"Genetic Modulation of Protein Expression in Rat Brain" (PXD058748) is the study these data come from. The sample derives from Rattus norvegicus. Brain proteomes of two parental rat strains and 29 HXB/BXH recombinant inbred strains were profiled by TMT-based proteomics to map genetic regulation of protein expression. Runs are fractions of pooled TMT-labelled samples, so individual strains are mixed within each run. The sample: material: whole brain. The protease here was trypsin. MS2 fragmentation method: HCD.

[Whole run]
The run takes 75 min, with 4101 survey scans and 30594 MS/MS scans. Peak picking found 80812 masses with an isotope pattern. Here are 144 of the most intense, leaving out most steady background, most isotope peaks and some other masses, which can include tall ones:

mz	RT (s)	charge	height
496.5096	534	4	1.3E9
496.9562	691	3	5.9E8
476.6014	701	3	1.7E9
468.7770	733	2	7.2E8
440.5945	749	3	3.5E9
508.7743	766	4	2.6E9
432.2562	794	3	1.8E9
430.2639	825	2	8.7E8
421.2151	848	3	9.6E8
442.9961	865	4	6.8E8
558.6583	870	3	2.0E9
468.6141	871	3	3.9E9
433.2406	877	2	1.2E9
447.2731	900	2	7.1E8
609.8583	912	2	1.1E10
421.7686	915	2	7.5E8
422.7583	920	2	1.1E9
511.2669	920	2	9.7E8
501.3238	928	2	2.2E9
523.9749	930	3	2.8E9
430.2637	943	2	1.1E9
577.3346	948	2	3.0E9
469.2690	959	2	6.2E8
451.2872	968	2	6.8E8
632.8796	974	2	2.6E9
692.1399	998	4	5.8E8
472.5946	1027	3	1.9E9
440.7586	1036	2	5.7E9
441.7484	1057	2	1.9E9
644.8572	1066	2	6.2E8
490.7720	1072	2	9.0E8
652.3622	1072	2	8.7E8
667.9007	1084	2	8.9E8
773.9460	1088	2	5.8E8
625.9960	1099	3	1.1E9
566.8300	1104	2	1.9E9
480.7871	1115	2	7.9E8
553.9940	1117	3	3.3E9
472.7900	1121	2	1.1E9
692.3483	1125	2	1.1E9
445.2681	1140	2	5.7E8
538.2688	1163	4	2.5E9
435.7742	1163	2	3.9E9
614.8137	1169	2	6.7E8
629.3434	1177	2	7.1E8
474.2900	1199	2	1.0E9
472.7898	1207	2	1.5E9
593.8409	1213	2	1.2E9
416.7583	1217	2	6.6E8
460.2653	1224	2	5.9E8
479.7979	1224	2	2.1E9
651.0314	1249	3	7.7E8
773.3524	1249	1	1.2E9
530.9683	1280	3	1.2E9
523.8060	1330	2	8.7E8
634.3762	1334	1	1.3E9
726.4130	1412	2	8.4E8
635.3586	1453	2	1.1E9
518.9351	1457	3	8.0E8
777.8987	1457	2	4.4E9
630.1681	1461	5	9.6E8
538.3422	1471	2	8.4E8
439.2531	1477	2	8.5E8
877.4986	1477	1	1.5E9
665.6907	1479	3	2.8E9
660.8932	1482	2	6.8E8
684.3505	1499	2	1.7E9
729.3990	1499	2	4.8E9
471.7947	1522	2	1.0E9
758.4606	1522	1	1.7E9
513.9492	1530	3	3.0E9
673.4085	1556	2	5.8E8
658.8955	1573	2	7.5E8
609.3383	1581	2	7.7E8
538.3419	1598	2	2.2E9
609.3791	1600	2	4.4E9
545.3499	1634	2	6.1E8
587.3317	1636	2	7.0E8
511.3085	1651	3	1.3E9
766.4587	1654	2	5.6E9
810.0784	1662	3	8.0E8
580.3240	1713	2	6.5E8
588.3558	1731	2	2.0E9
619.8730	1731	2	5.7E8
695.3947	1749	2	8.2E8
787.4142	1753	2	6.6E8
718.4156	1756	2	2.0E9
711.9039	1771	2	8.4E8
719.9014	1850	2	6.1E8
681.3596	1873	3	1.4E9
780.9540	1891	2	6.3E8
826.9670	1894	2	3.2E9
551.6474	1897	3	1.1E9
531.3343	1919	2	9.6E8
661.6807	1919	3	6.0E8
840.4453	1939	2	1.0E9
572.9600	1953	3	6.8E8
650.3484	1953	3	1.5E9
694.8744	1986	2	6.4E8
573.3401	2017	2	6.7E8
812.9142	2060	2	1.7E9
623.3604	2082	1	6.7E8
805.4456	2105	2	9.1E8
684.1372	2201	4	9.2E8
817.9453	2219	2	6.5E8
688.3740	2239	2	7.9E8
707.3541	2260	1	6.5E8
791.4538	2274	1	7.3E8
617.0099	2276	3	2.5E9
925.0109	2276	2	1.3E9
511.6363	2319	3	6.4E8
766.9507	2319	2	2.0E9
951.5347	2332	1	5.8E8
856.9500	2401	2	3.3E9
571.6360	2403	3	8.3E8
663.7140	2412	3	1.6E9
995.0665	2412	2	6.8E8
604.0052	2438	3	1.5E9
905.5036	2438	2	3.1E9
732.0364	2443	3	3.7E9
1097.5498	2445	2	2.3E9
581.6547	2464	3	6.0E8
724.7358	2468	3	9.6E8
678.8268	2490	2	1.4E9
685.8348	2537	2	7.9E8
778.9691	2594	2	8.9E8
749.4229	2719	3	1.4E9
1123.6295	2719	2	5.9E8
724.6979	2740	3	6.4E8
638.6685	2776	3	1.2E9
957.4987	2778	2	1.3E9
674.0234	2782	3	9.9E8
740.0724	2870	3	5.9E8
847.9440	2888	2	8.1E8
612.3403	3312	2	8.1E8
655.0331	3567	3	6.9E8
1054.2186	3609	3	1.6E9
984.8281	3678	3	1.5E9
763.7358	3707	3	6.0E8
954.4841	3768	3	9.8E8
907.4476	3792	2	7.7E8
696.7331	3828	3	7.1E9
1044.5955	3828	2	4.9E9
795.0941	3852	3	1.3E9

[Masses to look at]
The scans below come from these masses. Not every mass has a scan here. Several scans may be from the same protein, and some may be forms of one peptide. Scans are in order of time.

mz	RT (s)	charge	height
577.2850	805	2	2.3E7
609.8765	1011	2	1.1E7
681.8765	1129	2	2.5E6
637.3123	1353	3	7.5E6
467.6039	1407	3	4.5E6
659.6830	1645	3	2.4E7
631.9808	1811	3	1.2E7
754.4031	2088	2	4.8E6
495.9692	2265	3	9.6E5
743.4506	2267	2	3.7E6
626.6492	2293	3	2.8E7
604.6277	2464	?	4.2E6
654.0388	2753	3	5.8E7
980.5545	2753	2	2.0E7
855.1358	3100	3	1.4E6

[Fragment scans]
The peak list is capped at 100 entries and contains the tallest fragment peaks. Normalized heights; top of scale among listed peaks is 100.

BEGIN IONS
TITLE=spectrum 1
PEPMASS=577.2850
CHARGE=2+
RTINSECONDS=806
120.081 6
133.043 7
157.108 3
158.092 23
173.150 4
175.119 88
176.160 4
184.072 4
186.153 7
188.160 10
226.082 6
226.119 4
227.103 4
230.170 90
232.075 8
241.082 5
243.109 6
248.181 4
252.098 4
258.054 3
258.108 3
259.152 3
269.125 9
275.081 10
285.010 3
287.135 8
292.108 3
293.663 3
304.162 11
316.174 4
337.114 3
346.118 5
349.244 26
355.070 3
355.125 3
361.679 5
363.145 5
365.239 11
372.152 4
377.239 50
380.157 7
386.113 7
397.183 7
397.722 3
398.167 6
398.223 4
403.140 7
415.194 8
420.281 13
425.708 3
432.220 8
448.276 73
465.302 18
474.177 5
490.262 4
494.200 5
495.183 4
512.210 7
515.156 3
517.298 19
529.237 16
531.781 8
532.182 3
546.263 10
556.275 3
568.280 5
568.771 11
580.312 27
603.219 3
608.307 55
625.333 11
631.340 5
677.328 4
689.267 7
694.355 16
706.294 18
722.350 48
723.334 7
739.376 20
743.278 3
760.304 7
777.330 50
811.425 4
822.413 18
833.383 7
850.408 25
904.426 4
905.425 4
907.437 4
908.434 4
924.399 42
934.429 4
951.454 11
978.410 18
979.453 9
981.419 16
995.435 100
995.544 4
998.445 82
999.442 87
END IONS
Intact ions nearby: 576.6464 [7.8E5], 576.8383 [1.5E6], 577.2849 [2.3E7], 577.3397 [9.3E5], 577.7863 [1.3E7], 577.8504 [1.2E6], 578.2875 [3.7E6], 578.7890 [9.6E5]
Shortlist: {"[TMT6plex]-FAC[Carbamidomethyl]NQER": 0.99}
Marked peaks:
230.170  cleaved tag
175.119  y1
448.276  b2
608.307  b3
777.330  y6
377.239  b1
722.350  b4
580.312  a3
349.244  a1
850.408  b5
158.092  y1-NH3
706.294  y5
822.413  a5
694.355  a4
529.237  y4-NH3
420.281  a2
304.162  y2
568.771  parent-NH3^2+
951.454  a6
275.081  int(C[Carbamidomethyl]N)
546.263  y4
979.453  b6
432.220  y3
287.135  y2-NH3
415.194  y3-NH3
232.075  int(AC[Carbamidomethyl])
760.304  y6-NH3
403.140  int(C[Carbamidomethyl]NQ)
133.043  Imm-C(cam)
833.383  b5-NH3
689.267  y5-NH3
243.109  int(NQ)
120.081  Imm-F
474.177  int(AC[Carbamidomethyl]NQ)
346.118  int(AC[Carbamidomethyl]N)
568.280  parent-H2O^2+
372.152  int(NQE)
532.182  int(C[Carbamidomethyl]NQE)
157.108  y1-H2O
258.108  int(QE)

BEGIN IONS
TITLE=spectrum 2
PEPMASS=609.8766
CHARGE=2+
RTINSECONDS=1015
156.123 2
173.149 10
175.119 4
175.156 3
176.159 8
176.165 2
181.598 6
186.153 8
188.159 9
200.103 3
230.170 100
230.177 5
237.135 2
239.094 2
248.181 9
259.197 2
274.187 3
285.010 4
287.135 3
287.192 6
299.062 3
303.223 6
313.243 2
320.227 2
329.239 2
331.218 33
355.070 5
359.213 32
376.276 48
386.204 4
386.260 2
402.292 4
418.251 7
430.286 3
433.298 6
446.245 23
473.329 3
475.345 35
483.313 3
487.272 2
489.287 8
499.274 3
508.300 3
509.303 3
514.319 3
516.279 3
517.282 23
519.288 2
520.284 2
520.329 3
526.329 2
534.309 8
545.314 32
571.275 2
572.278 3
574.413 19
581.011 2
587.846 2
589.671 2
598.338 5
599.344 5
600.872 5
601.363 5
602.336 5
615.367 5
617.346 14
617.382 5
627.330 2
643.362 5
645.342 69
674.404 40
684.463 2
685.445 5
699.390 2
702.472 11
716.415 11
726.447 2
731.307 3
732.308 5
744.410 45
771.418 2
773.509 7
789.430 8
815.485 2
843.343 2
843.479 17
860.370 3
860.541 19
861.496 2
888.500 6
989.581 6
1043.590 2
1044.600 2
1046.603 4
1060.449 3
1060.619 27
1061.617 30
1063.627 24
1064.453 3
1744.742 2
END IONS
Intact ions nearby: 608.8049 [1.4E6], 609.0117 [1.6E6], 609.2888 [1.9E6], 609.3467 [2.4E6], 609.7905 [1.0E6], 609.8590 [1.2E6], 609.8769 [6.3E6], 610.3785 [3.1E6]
Shortlist: {"[TMT6plex]-ESAQVVK[TMT6plex]": 0.99}
Marked peaks:
230.170  cleaved tag
645.342  b4
376.276  y1
744.410  b5
475.345  y2
331.218  a1
359.213  b1
517.282  b3
446.245  b2
860.541  y6
574.413  y3
843.479  b6
617.346  a4
716.415  a5
702.472  y4
489.287  a3
418.251  a2
773.509  y5
685.445  y4-NH3
600.872  parent-H2O^2+
601.363  parent-NH3^2+
386.204  int(SAQV)
287.135  int(SAQ)
200.103  int(AQ)
499.274  b3-H2O
815.485  a6
684.463  y4-H2O
627.330  b4-H2O

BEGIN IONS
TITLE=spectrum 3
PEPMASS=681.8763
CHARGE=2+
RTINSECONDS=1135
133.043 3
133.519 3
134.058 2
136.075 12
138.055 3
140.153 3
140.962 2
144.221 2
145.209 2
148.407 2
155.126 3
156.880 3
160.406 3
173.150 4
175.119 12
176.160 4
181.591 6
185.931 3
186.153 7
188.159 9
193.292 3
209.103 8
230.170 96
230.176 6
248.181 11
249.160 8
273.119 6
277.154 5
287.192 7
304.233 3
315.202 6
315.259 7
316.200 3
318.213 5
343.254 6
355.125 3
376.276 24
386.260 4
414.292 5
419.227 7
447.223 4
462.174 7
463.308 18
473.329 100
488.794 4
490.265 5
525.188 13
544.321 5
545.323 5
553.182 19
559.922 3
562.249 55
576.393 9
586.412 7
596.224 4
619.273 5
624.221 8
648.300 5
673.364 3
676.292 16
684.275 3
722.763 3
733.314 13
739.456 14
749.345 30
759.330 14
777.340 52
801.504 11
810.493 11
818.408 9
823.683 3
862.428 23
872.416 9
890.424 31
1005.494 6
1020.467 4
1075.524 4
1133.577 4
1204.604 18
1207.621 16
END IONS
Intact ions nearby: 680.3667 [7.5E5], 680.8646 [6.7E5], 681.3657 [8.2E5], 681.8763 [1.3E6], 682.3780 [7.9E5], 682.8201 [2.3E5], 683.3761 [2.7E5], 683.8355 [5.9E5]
Shortlist: {"[TMT6plex]-GC[Carbamidomethyl]DGGTIPK[TMT6plex]": 0.99}
Marked peaks:
473.329  y2
230.170  cleaved tag
562.249  b3
777.340  b6
890.424  b7
749.345  a6
376.276  y1
862.428  a7
676.292  b5
759.330  b6-H2O
801.504  y6
872.416  b7-H2O
287.192  b1
586.412  y3
419.227  a2
648.300  a5
619.273  b4
447.223  b2
133.043  Imm-C(cam)
673.364  parent-NH3^2+

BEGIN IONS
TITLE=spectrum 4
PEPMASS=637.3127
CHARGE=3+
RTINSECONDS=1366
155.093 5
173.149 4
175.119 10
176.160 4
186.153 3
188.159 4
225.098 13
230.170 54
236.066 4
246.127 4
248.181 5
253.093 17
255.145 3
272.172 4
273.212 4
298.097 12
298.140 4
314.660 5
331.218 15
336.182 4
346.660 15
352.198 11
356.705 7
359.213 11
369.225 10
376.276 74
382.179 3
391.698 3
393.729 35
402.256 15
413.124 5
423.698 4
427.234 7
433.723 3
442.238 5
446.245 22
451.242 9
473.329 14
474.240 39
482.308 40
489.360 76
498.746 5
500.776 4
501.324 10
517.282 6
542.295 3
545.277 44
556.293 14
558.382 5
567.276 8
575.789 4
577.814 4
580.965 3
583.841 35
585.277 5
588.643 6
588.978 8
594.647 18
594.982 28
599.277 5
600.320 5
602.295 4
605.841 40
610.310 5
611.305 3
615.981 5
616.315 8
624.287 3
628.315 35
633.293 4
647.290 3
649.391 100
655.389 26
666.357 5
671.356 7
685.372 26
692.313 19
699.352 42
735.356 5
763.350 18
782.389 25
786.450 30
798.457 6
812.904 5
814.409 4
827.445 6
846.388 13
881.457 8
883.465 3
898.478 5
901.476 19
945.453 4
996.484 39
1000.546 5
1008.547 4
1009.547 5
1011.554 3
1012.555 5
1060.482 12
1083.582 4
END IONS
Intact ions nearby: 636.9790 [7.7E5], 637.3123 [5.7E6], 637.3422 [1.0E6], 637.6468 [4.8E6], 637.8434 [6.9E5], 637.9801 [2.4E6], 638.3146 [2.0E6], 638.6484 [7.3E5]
Shortlist: {"[TMT6plex]-EDAM[Oxidation]AM[Oxidation]VDHC[Carbamidomethyl]LK[TMT6plex]": 0.99}
Marked peaks:
649.391  y3
489.360  y2
376.276  y1
230.170  cleaved tag
545.277  b3
699.352  b5-CH4SO
474.240  b2
628.315  b4-CH4SO
393.729  y4^2+
786.450  y4
446.245  a2
692.313  b4
901.476  y5
763.350  b5
331.218  a1
846.388  b6-CH4SO
1060.482  b8-CH4SO
359.213  b1
451.242  y5^2+
616.315  parent-CH4SO^3+ 13C
517.282  a3
442.238  y5-H2O^2+
735.356  a5
615.981  parent-CH4SO^3+
413.124  int(DHC[Carbamidomethyl])
1000.546  y6
945.453  b7-CH4SO
500.776  y6^2+
1083.582  y7-CH4SO
883.465  y5-H2O

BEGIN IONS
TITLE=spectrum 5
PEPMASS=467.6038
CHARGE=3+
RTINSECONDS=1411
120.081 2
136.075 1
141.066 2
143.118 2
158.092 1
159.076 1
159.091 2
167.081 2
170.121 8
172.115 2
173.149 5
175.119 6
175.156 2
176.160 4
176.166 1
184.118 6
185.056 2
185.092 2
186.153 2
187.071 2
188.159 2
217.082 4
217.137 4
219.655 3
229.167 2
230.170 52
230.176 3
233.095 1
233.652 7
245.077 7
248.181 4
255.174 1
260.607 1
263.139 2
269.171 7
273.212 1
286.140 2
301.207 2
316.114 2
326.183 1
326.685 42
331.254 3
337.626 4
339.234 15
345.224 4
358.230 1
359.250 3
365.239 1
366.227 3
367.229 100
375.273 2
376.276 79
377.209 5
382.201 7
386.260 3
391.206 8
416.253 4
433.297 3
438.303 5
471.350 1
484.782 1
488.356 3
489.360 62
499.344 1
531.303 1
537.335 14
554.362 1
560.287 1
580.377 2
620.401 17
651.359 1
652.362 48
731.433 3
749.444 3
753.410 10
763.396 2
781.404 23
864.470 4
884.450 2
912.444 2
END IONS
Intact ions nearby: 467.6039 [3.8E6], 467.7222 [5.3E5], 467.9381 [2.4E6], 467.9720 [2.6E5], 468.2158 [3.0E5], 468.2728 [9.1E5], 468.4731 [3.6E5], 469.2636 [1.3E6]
Shortlist: {"[TMT6plex]-HVADEMLK[TMT6plex]": 0.99}
Marked peaks:
367.229  b1
376.276  y1
489.360  y2
230.170  cleaved tag
652.362  b4
326.685  b4^2+
781.404  b5
620.401  y3
339.234  a1
537.335  b3
753.410  a5
391.206  b5^2+
245.077  int(DE)
269.171  b3^2+
382.201  b5-H2O^2+
233.652  b2^2+
184.118  b1^2+
438.303  a2
864.470  y5
217.082  int(DE-CO)
749.444  y4
731.433  y4-H2O
359.250  y1-NH3
316.114  int(ADE)
763.396  b5-H2O
187.071  int(AD)
912.444  b6
286.140  int(VAD)
884.450  a6
471.350  y2-H2O
159.076  int(AD-CO)

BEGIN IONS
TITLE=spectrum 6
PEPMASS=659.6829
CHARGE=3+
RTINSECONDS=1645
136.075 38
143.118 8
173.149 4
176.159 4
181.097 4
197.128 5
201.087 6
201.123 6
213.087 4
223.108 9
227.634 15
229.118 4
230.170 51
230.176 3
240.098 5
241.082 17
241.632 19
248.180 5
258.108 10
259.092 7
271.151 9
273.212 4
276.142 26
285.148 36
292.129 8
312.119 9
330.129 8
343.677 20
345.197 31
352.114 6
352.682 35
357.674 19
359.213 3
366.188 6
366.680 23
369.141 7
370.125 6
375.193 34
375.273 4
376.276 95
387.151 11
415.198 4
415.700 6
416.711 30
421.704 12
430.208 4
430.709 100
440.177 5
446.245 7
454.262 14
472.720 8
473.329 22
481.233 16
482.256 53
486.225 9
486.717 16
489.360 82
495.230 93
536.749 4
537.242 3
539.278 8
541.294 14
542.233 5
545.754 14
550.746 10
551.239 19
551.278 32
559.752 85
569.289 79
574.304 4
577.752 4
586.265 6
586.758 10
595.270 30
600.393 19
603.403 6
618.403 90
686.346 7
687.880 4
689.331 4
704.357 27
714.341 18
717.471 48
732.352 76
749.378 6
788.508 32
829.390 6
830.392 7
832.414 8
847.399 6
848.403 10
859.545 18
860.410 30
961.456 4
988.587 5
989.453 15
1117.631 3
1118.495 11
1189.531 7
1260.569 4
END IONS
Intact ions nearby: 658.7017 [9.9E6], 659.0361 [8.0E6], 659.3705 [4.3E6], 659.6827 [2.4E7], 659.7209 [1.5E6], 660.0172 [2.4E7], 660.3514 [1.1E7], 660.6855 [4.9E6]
Shortlist: {"[TMT6plex]-DHSYQEEAAVELK[TMT6plex]": 0.99}
Marked peaks:
430.709  b5^2+
376.276  y1
495.230  b6^2+
618.403  y3
559.752  b7^2+
489.360  y2
569.289  b3
732.352  b4
482.256  b2
230.170  cleaved tag
717.471  y4
136.075  Imm-Y
285.148  b3^2+
788.508  y5
551.278  b3-H2O
345.197  b1
595.270  b8^2+
860.410  b5
704.357  a4
276.142  b3-H2O^2+
366.680  b4^2+
357.674  b4-H2O^2+
241.632  b2^2+
551.239  b7-NH3^2+
600.393  y3-H2O
859.545  y6
714.341  b4-H2O
241.082  int(EE-H2O)
486.717  b6-NH3^2+
989.453  b6
541.294  a3
454.262  a2
421.704  b5-H2O^2+
1118.495  b7
387.151  int(QEE)
550.746  b7-H2O^2+
258.108  int(QE)
586.758  b8-NH3^2+
486.225  b6-H2O^2+
312.119  int(EEA-H2O)
832.414  a5
292.129  int(YQ)
330.129  int(EEA)
369.141  int(QEE-H2O)
1189.531  b8
259.092  int(EE)
201.087  int(EA)
586.265  b8-H2O^2+
201.123  int(VE-CO)
988.587  y7
240.098  int(QE-H2O)
229.118  int(VE)
961.456  a6
1260.569  b9
1117.631  y8

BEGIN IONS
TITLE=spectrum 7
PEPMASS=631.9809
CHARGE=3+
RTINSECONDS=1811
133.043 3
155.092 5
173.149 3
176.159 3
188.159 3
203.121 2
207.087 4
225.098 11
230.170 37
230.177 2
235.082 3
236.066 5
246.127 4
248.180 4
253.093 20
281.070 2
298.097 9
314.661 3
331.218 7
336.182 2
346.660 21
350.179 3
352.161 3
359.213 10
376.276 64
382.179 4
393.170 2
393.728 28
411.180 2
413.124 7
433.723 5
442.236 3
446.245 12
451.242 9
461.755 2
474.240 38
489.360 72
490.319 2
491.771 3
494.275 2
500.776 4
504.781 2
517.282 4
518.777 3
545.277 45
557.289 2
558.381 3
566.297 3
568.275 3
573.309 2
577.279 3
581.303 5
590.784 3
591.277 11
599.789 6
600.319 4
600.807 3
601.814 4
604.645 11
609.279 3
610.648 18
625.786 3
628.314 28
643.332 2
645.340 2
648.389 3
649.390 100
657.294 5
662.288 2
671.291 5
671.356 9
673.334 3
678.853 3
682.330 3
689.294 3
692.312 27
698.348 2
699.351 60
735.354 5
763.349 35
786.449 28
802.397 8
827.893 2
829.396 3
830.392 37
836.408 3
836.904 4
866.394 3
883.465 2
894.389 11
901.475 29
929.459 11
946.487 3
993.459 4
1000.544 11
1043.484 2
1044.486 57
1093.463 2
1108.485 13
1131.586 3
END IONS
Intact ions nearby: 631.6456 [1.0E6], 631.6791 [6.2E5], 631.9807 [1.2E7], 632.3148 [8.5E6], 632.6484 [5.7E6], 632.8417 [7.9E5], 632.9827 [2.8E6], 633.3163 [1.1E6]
Compared with scan 4, this peptide measures about 16.00 Da lighter. Recurring here: scan 4's y2, y3, y4, y4^2+, y5, y5^2+, y6 and y6^2+.
Shortlist: {"[TMT6plex]-EDAM[Oxidation]AMVDHC[Carbamidomethyl]LK[TMT6plex]": 0.99}
Marked peaks:
649.390  y3
489.360  y2
376.276  y1
699.351  b5-CH4SO
1044.486  b8-CH4SO
545.277  b3
474.240  b2
230.170  cleaved tag
830.392  b6-CH4SO
763.349  b5
901.475  y5
628.314  b4-CH4SO
786.449  y4
393.728  y4^2+
692.312  b4
253.093  int(DH)
610.648  parent-CH4SO^3+
1108.485  b8
446.245  a2
929.459  b7-CH4SO
894.389  b6
225.098  int(DH-CO)
1000.544  y6
359.213  b1
298.097  int(HC[Carbamidomethyl])
451.242  y5^2+
331.218  a1
413.124  int(DHC[Carbamidomethyl])
735.354  a5
500.776  y6^2+
517.282  a3
993.459  b7
601.814  y8^2+
566.297  y7^2+
442.236  y5-H2O^2+
866.394  a6
1131.586  y7
352.161  int(VDH)
133.043  Imm-C(cam)
491.771  y6-H2O^2+
883.465  y5-H2O
557.289  y7-H2O^2+
411.180  int(HC[Carbamidomethyl]L)

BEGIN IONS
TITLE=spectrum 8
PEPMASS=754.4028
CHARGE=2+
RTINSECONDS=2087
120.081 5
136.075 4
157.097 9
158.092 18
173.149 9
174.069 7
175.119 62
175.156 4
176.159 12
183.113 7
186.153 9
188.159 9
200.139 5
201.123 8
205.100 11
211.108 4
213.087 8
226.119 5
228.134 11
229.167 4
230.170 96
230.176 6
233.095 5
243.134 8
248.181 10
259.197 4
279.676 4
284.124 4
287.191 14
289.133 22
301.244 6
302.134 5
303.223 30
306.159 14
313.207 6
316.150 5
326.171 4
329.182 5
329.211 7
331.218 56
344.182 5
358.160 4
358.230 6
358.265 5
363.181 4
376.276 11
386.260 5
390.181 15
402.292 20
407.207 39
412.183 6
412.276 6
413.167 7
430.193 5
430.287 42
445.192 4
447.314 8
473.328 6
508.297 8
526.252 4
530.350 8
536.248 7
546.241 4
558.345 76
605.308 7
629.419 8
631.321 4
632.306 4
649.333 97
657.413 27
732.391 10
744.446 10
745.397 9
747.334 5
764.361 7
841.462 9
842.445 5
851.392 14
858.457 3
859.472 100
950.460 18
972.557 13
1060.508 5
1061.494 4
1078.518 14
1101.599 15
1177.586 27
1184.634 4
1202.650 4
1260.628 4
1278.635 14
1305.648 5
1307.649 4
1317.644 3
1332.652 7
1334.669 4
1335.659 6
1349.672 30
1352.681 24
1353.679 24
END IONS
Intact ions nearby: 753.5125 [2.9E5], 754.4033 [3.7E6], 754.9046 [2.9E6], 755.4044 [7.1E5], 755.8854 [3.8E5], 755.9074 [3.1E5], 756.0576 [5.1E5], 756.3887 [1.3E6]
Shortlist: {"[TMT6plex]-TVQVSDLETMR": 0.99}
Marked peaks:
859.472  b6
649.333  y5
230.170  cleaved tag
558.345  b3
175.119  y1
331.218  b1
430.287  b2
407.207  y3
303.223  a1
1177.586  y10
657.413  b4
289.133  y2-NH3
402.292  a2
950.460  y8
158.092  y1-NH3
390.181  y3-NH3
1101.599  b8
1078.518  y9
851.392  y7
306.159  y2
972.557  b7
205.100  int(TM-CO)
228.134  int(VQ)
744.446  b5
841.462  b6-H2O
745.397  parent-H2O^2+
629.419  a4
243.134  int(LE)
530.350  a3
764.361  y6
536.248  y4
412.276  b2-H2O
302.134  int(VSD)
842.445  b6-NH3
1060.508  y9-H2O
316.150  int(SDL)
200.139  int(VQ-CO)
344.182  int(LET)
430.193  int(QVSD)
747.334  y6-NH3
233.095  int(TM)
326.171  int(LET-H2O)
1202.650  b9
1061.494  y9-NH3
445.192  int(SDLE)
631.321  y5-H2O
632.306  y5-NH3
1184.634  b9-H2O
284.124  int(VSD-H2O)
358.160  int(DLE)

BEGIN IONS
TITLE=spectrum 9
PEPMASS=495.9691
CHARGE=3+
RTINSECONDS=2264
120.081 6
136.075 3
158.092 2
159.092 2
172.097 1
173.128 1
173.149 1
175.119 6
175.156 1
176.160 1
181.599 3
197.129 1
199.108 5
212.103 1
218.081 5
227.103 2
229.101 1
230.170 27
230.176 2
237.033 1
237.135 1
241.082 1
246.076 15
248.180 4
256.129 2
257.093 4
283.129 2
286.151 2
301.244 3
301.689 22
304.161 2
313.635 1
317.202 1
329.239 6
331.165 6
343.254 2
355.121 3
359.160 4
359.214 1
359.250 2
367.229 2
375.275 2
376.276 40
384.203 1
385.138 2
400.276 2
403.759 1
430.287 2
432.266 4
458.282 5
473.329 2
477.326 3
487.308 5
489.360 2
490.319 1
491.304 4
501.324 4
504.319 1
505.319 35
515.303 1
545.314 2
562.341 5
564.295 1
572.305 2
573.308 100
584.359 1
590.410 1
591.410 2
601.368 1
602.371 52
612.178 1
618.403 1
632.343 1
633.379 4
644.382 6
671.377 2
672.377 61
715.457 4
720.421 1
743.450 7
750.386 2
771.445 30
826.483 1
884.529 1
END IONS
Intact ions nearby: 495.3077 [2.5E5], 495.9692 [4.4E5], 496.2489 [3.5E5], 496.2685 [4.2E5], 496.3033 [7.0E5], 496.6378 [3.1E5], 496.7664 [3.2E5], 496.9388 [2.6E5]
Shortlist: {"[TMT6plex]-VEDVVLPEK[TMT6plex]": 0.99}
Marked peaks:
573.308  b3
672.377  b4
602.371  y3
376.276  y1
505.319  y2
771.445  b5
230.170  cleaved tag
301.689  y3^2+
743.450  parent^2+
644.382  a4
329.239  b1
487.308  y2-H2O
458.282  b2
199.108  int(PE-CO)
715.457  y4
301.244  a1
545.314  a3
227.103  int(PE)
430.287  a2
359.250  y1-NH3
884.529  b6
584.359  y3-H2O

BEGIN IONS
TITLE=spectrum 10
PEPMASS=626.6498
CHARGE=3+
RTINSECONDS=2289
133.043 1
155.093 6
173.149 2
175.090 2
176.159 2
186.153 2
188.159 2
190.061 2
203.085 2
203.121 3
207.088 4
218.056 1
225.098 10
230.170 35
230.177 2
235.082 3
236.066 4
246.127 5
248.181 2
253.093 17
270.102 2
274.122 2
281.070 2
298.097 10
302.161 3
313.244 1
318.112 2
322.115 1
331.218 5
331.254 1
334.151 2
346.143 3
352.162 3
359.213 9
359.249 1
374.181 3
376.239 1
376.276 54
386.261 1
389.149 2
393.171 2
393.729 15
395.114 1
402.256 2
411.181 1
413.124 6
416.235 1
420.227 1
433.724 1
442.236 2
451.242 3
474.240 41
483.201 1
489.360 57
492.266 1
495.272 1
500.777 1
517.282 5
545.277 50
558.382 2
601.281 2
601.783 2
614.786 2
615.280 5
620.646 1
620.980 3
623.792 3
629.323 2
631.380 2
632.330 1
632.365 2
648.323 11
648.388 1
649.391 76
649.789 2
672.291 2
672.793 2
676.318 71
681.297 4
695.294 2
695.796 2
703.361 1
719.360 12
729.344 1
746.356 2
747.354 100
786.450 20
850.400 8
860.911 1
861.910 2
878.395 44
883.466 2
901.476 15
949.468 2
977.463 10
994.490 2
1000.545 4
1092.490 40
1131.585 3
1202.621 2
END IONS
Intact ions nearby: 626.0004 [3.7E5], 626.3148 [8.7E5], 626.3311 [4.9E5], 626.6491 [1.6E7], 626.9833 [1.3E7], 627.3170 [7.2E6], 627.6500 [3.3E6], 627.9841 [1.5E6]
Against scan 7, the neutral mass is about 15.99 Da lighter. Recurring here: scan 7's y3, y4, y4^2+, y5, y5^2+, y6, y6^2+ and y7. Moved by the same mass: scan 7's b4 to 676.318, b5 to 747.354, b6 to 878.395, b7 to 977.463, b8 to 1092.490.
Shortlist: {"[TMT6plex]-EDAMAMVDHC[Carbamidomethyl]LK[TMT6plex]": 0.99}
Marked peaks:
747.354  b5
649.391  y3
676.318  b4
489.360  y2
376.276  y1
545.277  b3
878.395  b6
474.240  b2
1092.490  b8
230.170  cleaved tag
786.450  y4
253.093  int(DH)
393.729  y4^2+
901.476  y5
719.360  a5
648.323  a4
225.098  int(DH-CO)
977.463  b7
298.097  int(HC[Carbamidomethyl])
359.213  b1
850.400  a6
413.124  int(DHC[Carbamidomethyl])
615.280  b9^2+
246.127  int(C[Carbamidomethyl]L-CO)
331.218  a1
517.282  a3
1000.545  y6
620.980  parent-NH3^3+
352.162  int(VDH)
451.242  y5^2+
1131.585  y7
346.143  int(MVD)
632.365  y3-NH3
949.468  a7
175.090  int(AM-CO)
203.085  int(AM)
389.149  int(DAMA)
695.796  b10^2+ 13C
1202.621  y8
274.122  int(C[Carbamidomethyl]L)
318.112  int(DAM)
270.102  int(HC[Carbamidomethyl]-CO)
631.380  y3-H2O
883.466  y5-H2O
442.236  y5-H2O^2+
695.294  b10^2+
133.043  Imm-C(cam)
620.646  parent-H2O^3+
359.249  y1-NH3
411.181  int(HC[Carbamidomethyl]L)
492.266  y6-NH3^2+
729.344  b5-H2O
500.777  y6^2+
483.201  int(MVDH)

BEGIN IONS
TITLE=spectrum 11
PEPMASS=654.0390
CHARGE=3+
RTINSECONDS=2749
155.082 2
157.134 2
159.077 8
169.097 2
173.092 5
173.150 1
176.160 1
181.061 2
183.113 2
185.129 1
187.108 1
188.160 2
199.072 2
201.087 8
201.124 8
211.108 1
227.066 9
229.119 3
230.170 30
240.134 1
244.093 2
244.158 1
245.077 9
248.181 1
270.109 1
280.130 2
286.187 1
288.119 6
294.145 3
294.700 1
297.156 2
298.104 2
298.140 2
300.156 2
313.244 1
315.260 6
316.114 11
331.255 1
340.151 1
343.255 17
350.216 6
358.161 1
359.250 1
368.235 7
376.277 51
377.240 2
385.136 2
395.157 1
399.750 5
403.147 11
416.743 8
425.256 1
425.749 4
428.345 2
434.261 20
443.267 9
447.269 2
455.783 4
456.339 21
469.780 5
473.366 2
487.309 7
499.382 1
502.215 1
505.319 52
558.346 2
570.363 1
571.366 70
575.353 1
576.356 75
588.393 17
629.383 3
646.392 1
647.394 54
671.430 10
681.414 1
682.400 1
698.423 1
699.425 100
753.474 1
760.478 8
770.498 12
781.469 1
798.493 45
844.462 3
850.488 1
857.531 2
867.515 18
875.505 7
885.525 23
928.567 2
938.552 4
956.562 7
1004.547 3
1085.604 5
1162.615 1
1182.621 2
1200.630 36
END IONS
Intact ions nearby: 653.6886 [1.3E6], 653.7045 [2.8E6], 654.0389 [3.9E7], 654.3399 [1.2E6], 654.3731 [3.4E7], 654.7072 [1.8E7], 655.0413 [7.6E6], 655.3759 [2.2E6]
Shortlist: {"[TMT6plex]-LLDQVSAEDLAAEK[TMT6plex]": 0.99}
Marked peaks:
699.425  b4
576.356  y3
571.366  b3
647.394  y4
505.319  y2
376.277  y1
798.493  b5
1200.630  b9
230.170  cleaved tag
885.525  b6
456.339  b2
867.515  b6-H2O
343.255  b1
770.498  a5
403.147  int(SAED)
316.114  int(AED)
671.430  a4
245.077  int(ED)
227.066  int(ED-H2O)
201.124  int(LD-CO)
201.087  int(AE)
760.478  y5
159.077  int(SA)
487.309  y2-H2O
956.562  b7
875.505  y6
288.119  int(SAE)
315.260  a1
1085.604  b8
173.092  int(AE-CO)
938.552  b7-H2O
229.119  int(LD)
629.383  y4-H2O
1004.547  y7
1182.621  b9-H2O
298.104  int(AED-H2O)
558.346  y3-H2O
169.097  int(VS-H2O)
244.093  int(DQ)
300.156  int(DLA)
857.531  a6
928.567  a7
428.345  a2
157.134  int(LA-CO)
781.469  b5-NH3
185.129  int(LA)
244.158  y2-H2O^2+
681.414  b4-H2O
187.108  int(VS)
270.109  int(SAE-H2O)
1162.615  y9
682.400  b4-NH3
359.250  y1-NH3
358.161  int(EDL)
340.151  int(EDL-H2O)

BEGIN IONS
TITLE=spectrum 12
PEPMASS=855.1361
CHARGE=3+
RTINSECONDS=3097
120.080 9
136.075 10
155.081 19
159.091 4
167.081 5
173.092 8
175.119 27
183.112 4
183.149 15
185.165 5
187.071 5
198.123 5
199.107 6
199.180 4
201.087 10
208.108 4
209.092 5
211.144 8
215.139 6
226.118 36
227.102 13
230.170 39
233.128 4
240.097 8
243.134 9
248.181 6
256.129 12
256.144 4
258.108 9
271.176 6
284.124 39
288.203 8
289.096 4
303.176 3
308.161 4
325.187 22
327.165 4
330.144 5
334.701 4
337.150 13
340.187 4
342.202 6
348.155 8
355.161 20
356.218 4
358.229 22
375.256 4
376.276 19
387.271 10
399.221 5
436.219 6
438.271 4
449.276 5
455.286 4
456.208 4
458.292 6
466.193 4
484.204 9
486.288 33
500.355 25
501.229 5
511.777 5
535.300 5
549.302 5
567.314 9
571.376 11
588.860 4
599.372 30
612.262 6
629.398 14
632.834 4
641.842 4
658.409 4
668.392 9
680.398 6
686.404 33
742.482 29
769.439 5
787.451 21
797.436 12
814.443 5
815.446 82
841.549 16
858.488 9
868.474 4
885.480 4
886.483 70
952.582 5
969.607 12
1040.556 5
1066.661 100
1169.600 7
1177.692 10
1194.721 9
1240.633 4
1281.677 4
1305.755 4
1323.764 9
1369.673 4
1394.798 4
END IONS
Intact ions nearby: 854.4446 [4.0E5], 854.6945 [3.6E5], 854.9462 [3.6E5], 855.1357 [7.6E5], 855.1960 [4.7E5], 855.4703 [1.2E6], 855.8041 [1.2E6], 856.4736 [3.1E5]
Shortlist: {"[TMT6plex]-QQLSEAPGEAEQPQVLEIVLR": 0.99}
Marked peaks:
1066.661  y9
815.446  b5
886.483  b6
284.124  int(PGE)
230.170  cleaved tag
226.118  int(QP)
486.288  b2
686.404  b4
599.372  b3
742.482  y6
175.119  y1
500.355  y4
358.229  b1
325.187  int(PQV)
787.451  a5
355.161  int(EQP)
155.081  int(PG)
841.549  y7
629.398  y5
337.150  int(EQP-H2O)
969.607  y8
797.436  b5-H2O
571.376  a3
1177.692  y10-NH3
201.087  int(EA)
387.271  y3
1194.721  y10
858.488  a6
243.134  int(LE)
668.392  b4-H2O
567.314  int(PQVLE)
484.204  int(PGEAE)
258.108  int(EQ)
1323.764  y11
288.203  y2
173.092  int(EA-CO)
240.097  int(EQ-H2O)
1169.600  b9
680.398  int(PQVLEI)
215.139  int(LE-CO)
342.202  int(VLE)
271.176  y2-NH3
612.262  int(PGEAEQ)
458.292  a2
952.582  y8-NH3
198.123  int(QP-CO)
187.071  int(GE)
1040.556  b8
658.409  a4
588.860  y10-H2O^2+
1394.798  y12
455.286  int(VLEI)
868.474  b6-H2O
1369.673  b11
438.271  int(PQVL)
1240.633  b10
1305.755  y11-H2O
356.218  int(LEI)

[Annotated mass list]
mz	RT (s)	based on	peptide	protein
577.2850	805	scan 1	[TMT6plex]-FAC[Carbamidomethyl]NQER	Hectd4
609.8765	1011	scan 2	[TMT6plex]-ESAQVVK[TMT6plex]	Adcy3
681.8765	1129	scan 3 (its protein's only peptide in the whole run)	[TMT6plex]-GC[Carbamidomethyl]DGGTIPK[TMT6plex]	Rtf2 (rests on one peptide)
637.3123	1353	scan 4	[TMT6plex]-EDAM[Oxidation]AM[Oxidation]VDHC[Carbamidomethyl]LK[TMT6plex]	Matr3
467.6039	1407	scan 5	[TMT6plex]-HVADEMLK[TMT6plex]	Adcy3
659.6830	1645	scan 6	[TMT6plex]-DHSYQEEAAVELK[TMT6plex]	Mog
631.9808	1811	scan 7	[TMT6plex]-EDAM[Oxidation]AMVDHC[Carbamidomethyl]LK[TMT6plex]	Matr3
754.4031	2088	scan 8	[TMT6plex]-TVQVSDLETMR	Prmt2
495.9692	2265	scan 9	[TMT6plex]-VEDVVLPEK[TMT6plex]	Prmt2
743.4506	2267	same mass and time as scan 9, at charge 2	[TMT6plex]-VEDVVLPEK[TMT6plex]	Prmt2
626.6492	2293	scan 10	[TMT6plex]-EDAMAMVDHC[Carbamidomethyl]LK[TMT6plex]	Matr3
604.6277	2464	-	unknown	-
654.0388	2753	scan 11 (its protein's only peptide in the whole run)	[TMT6plex]-LLDQVSAEDLAAEK[TMT6plex]	Blvra (rests on one peptide)
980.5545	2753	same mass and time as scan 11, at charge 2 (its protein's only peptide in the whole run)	[TMT6plex]-LLDQVSAEDLAAEK[TMT6plex]	Blvra (rests on one peptide)
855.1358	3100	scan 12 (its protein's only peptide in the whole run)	[TMT6plex]-QQLSEAPGEAEQPQVLEIVLR	Erich5 (rests on one peptide)

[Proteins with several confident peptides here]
- Scans 2 and 5: 2 peptides of Adenylate cyclase type 3 (Adcy3, P21932). These scans cover residues 286-293 and 596-602 of its 1144 residues.
- Scans 8 and 9: 2 peptides of Protein arginine methyltransferase 2 (Prmt2, Q6AYB9). These scans cover residues 226-234 and 343-353 of its 463 residues.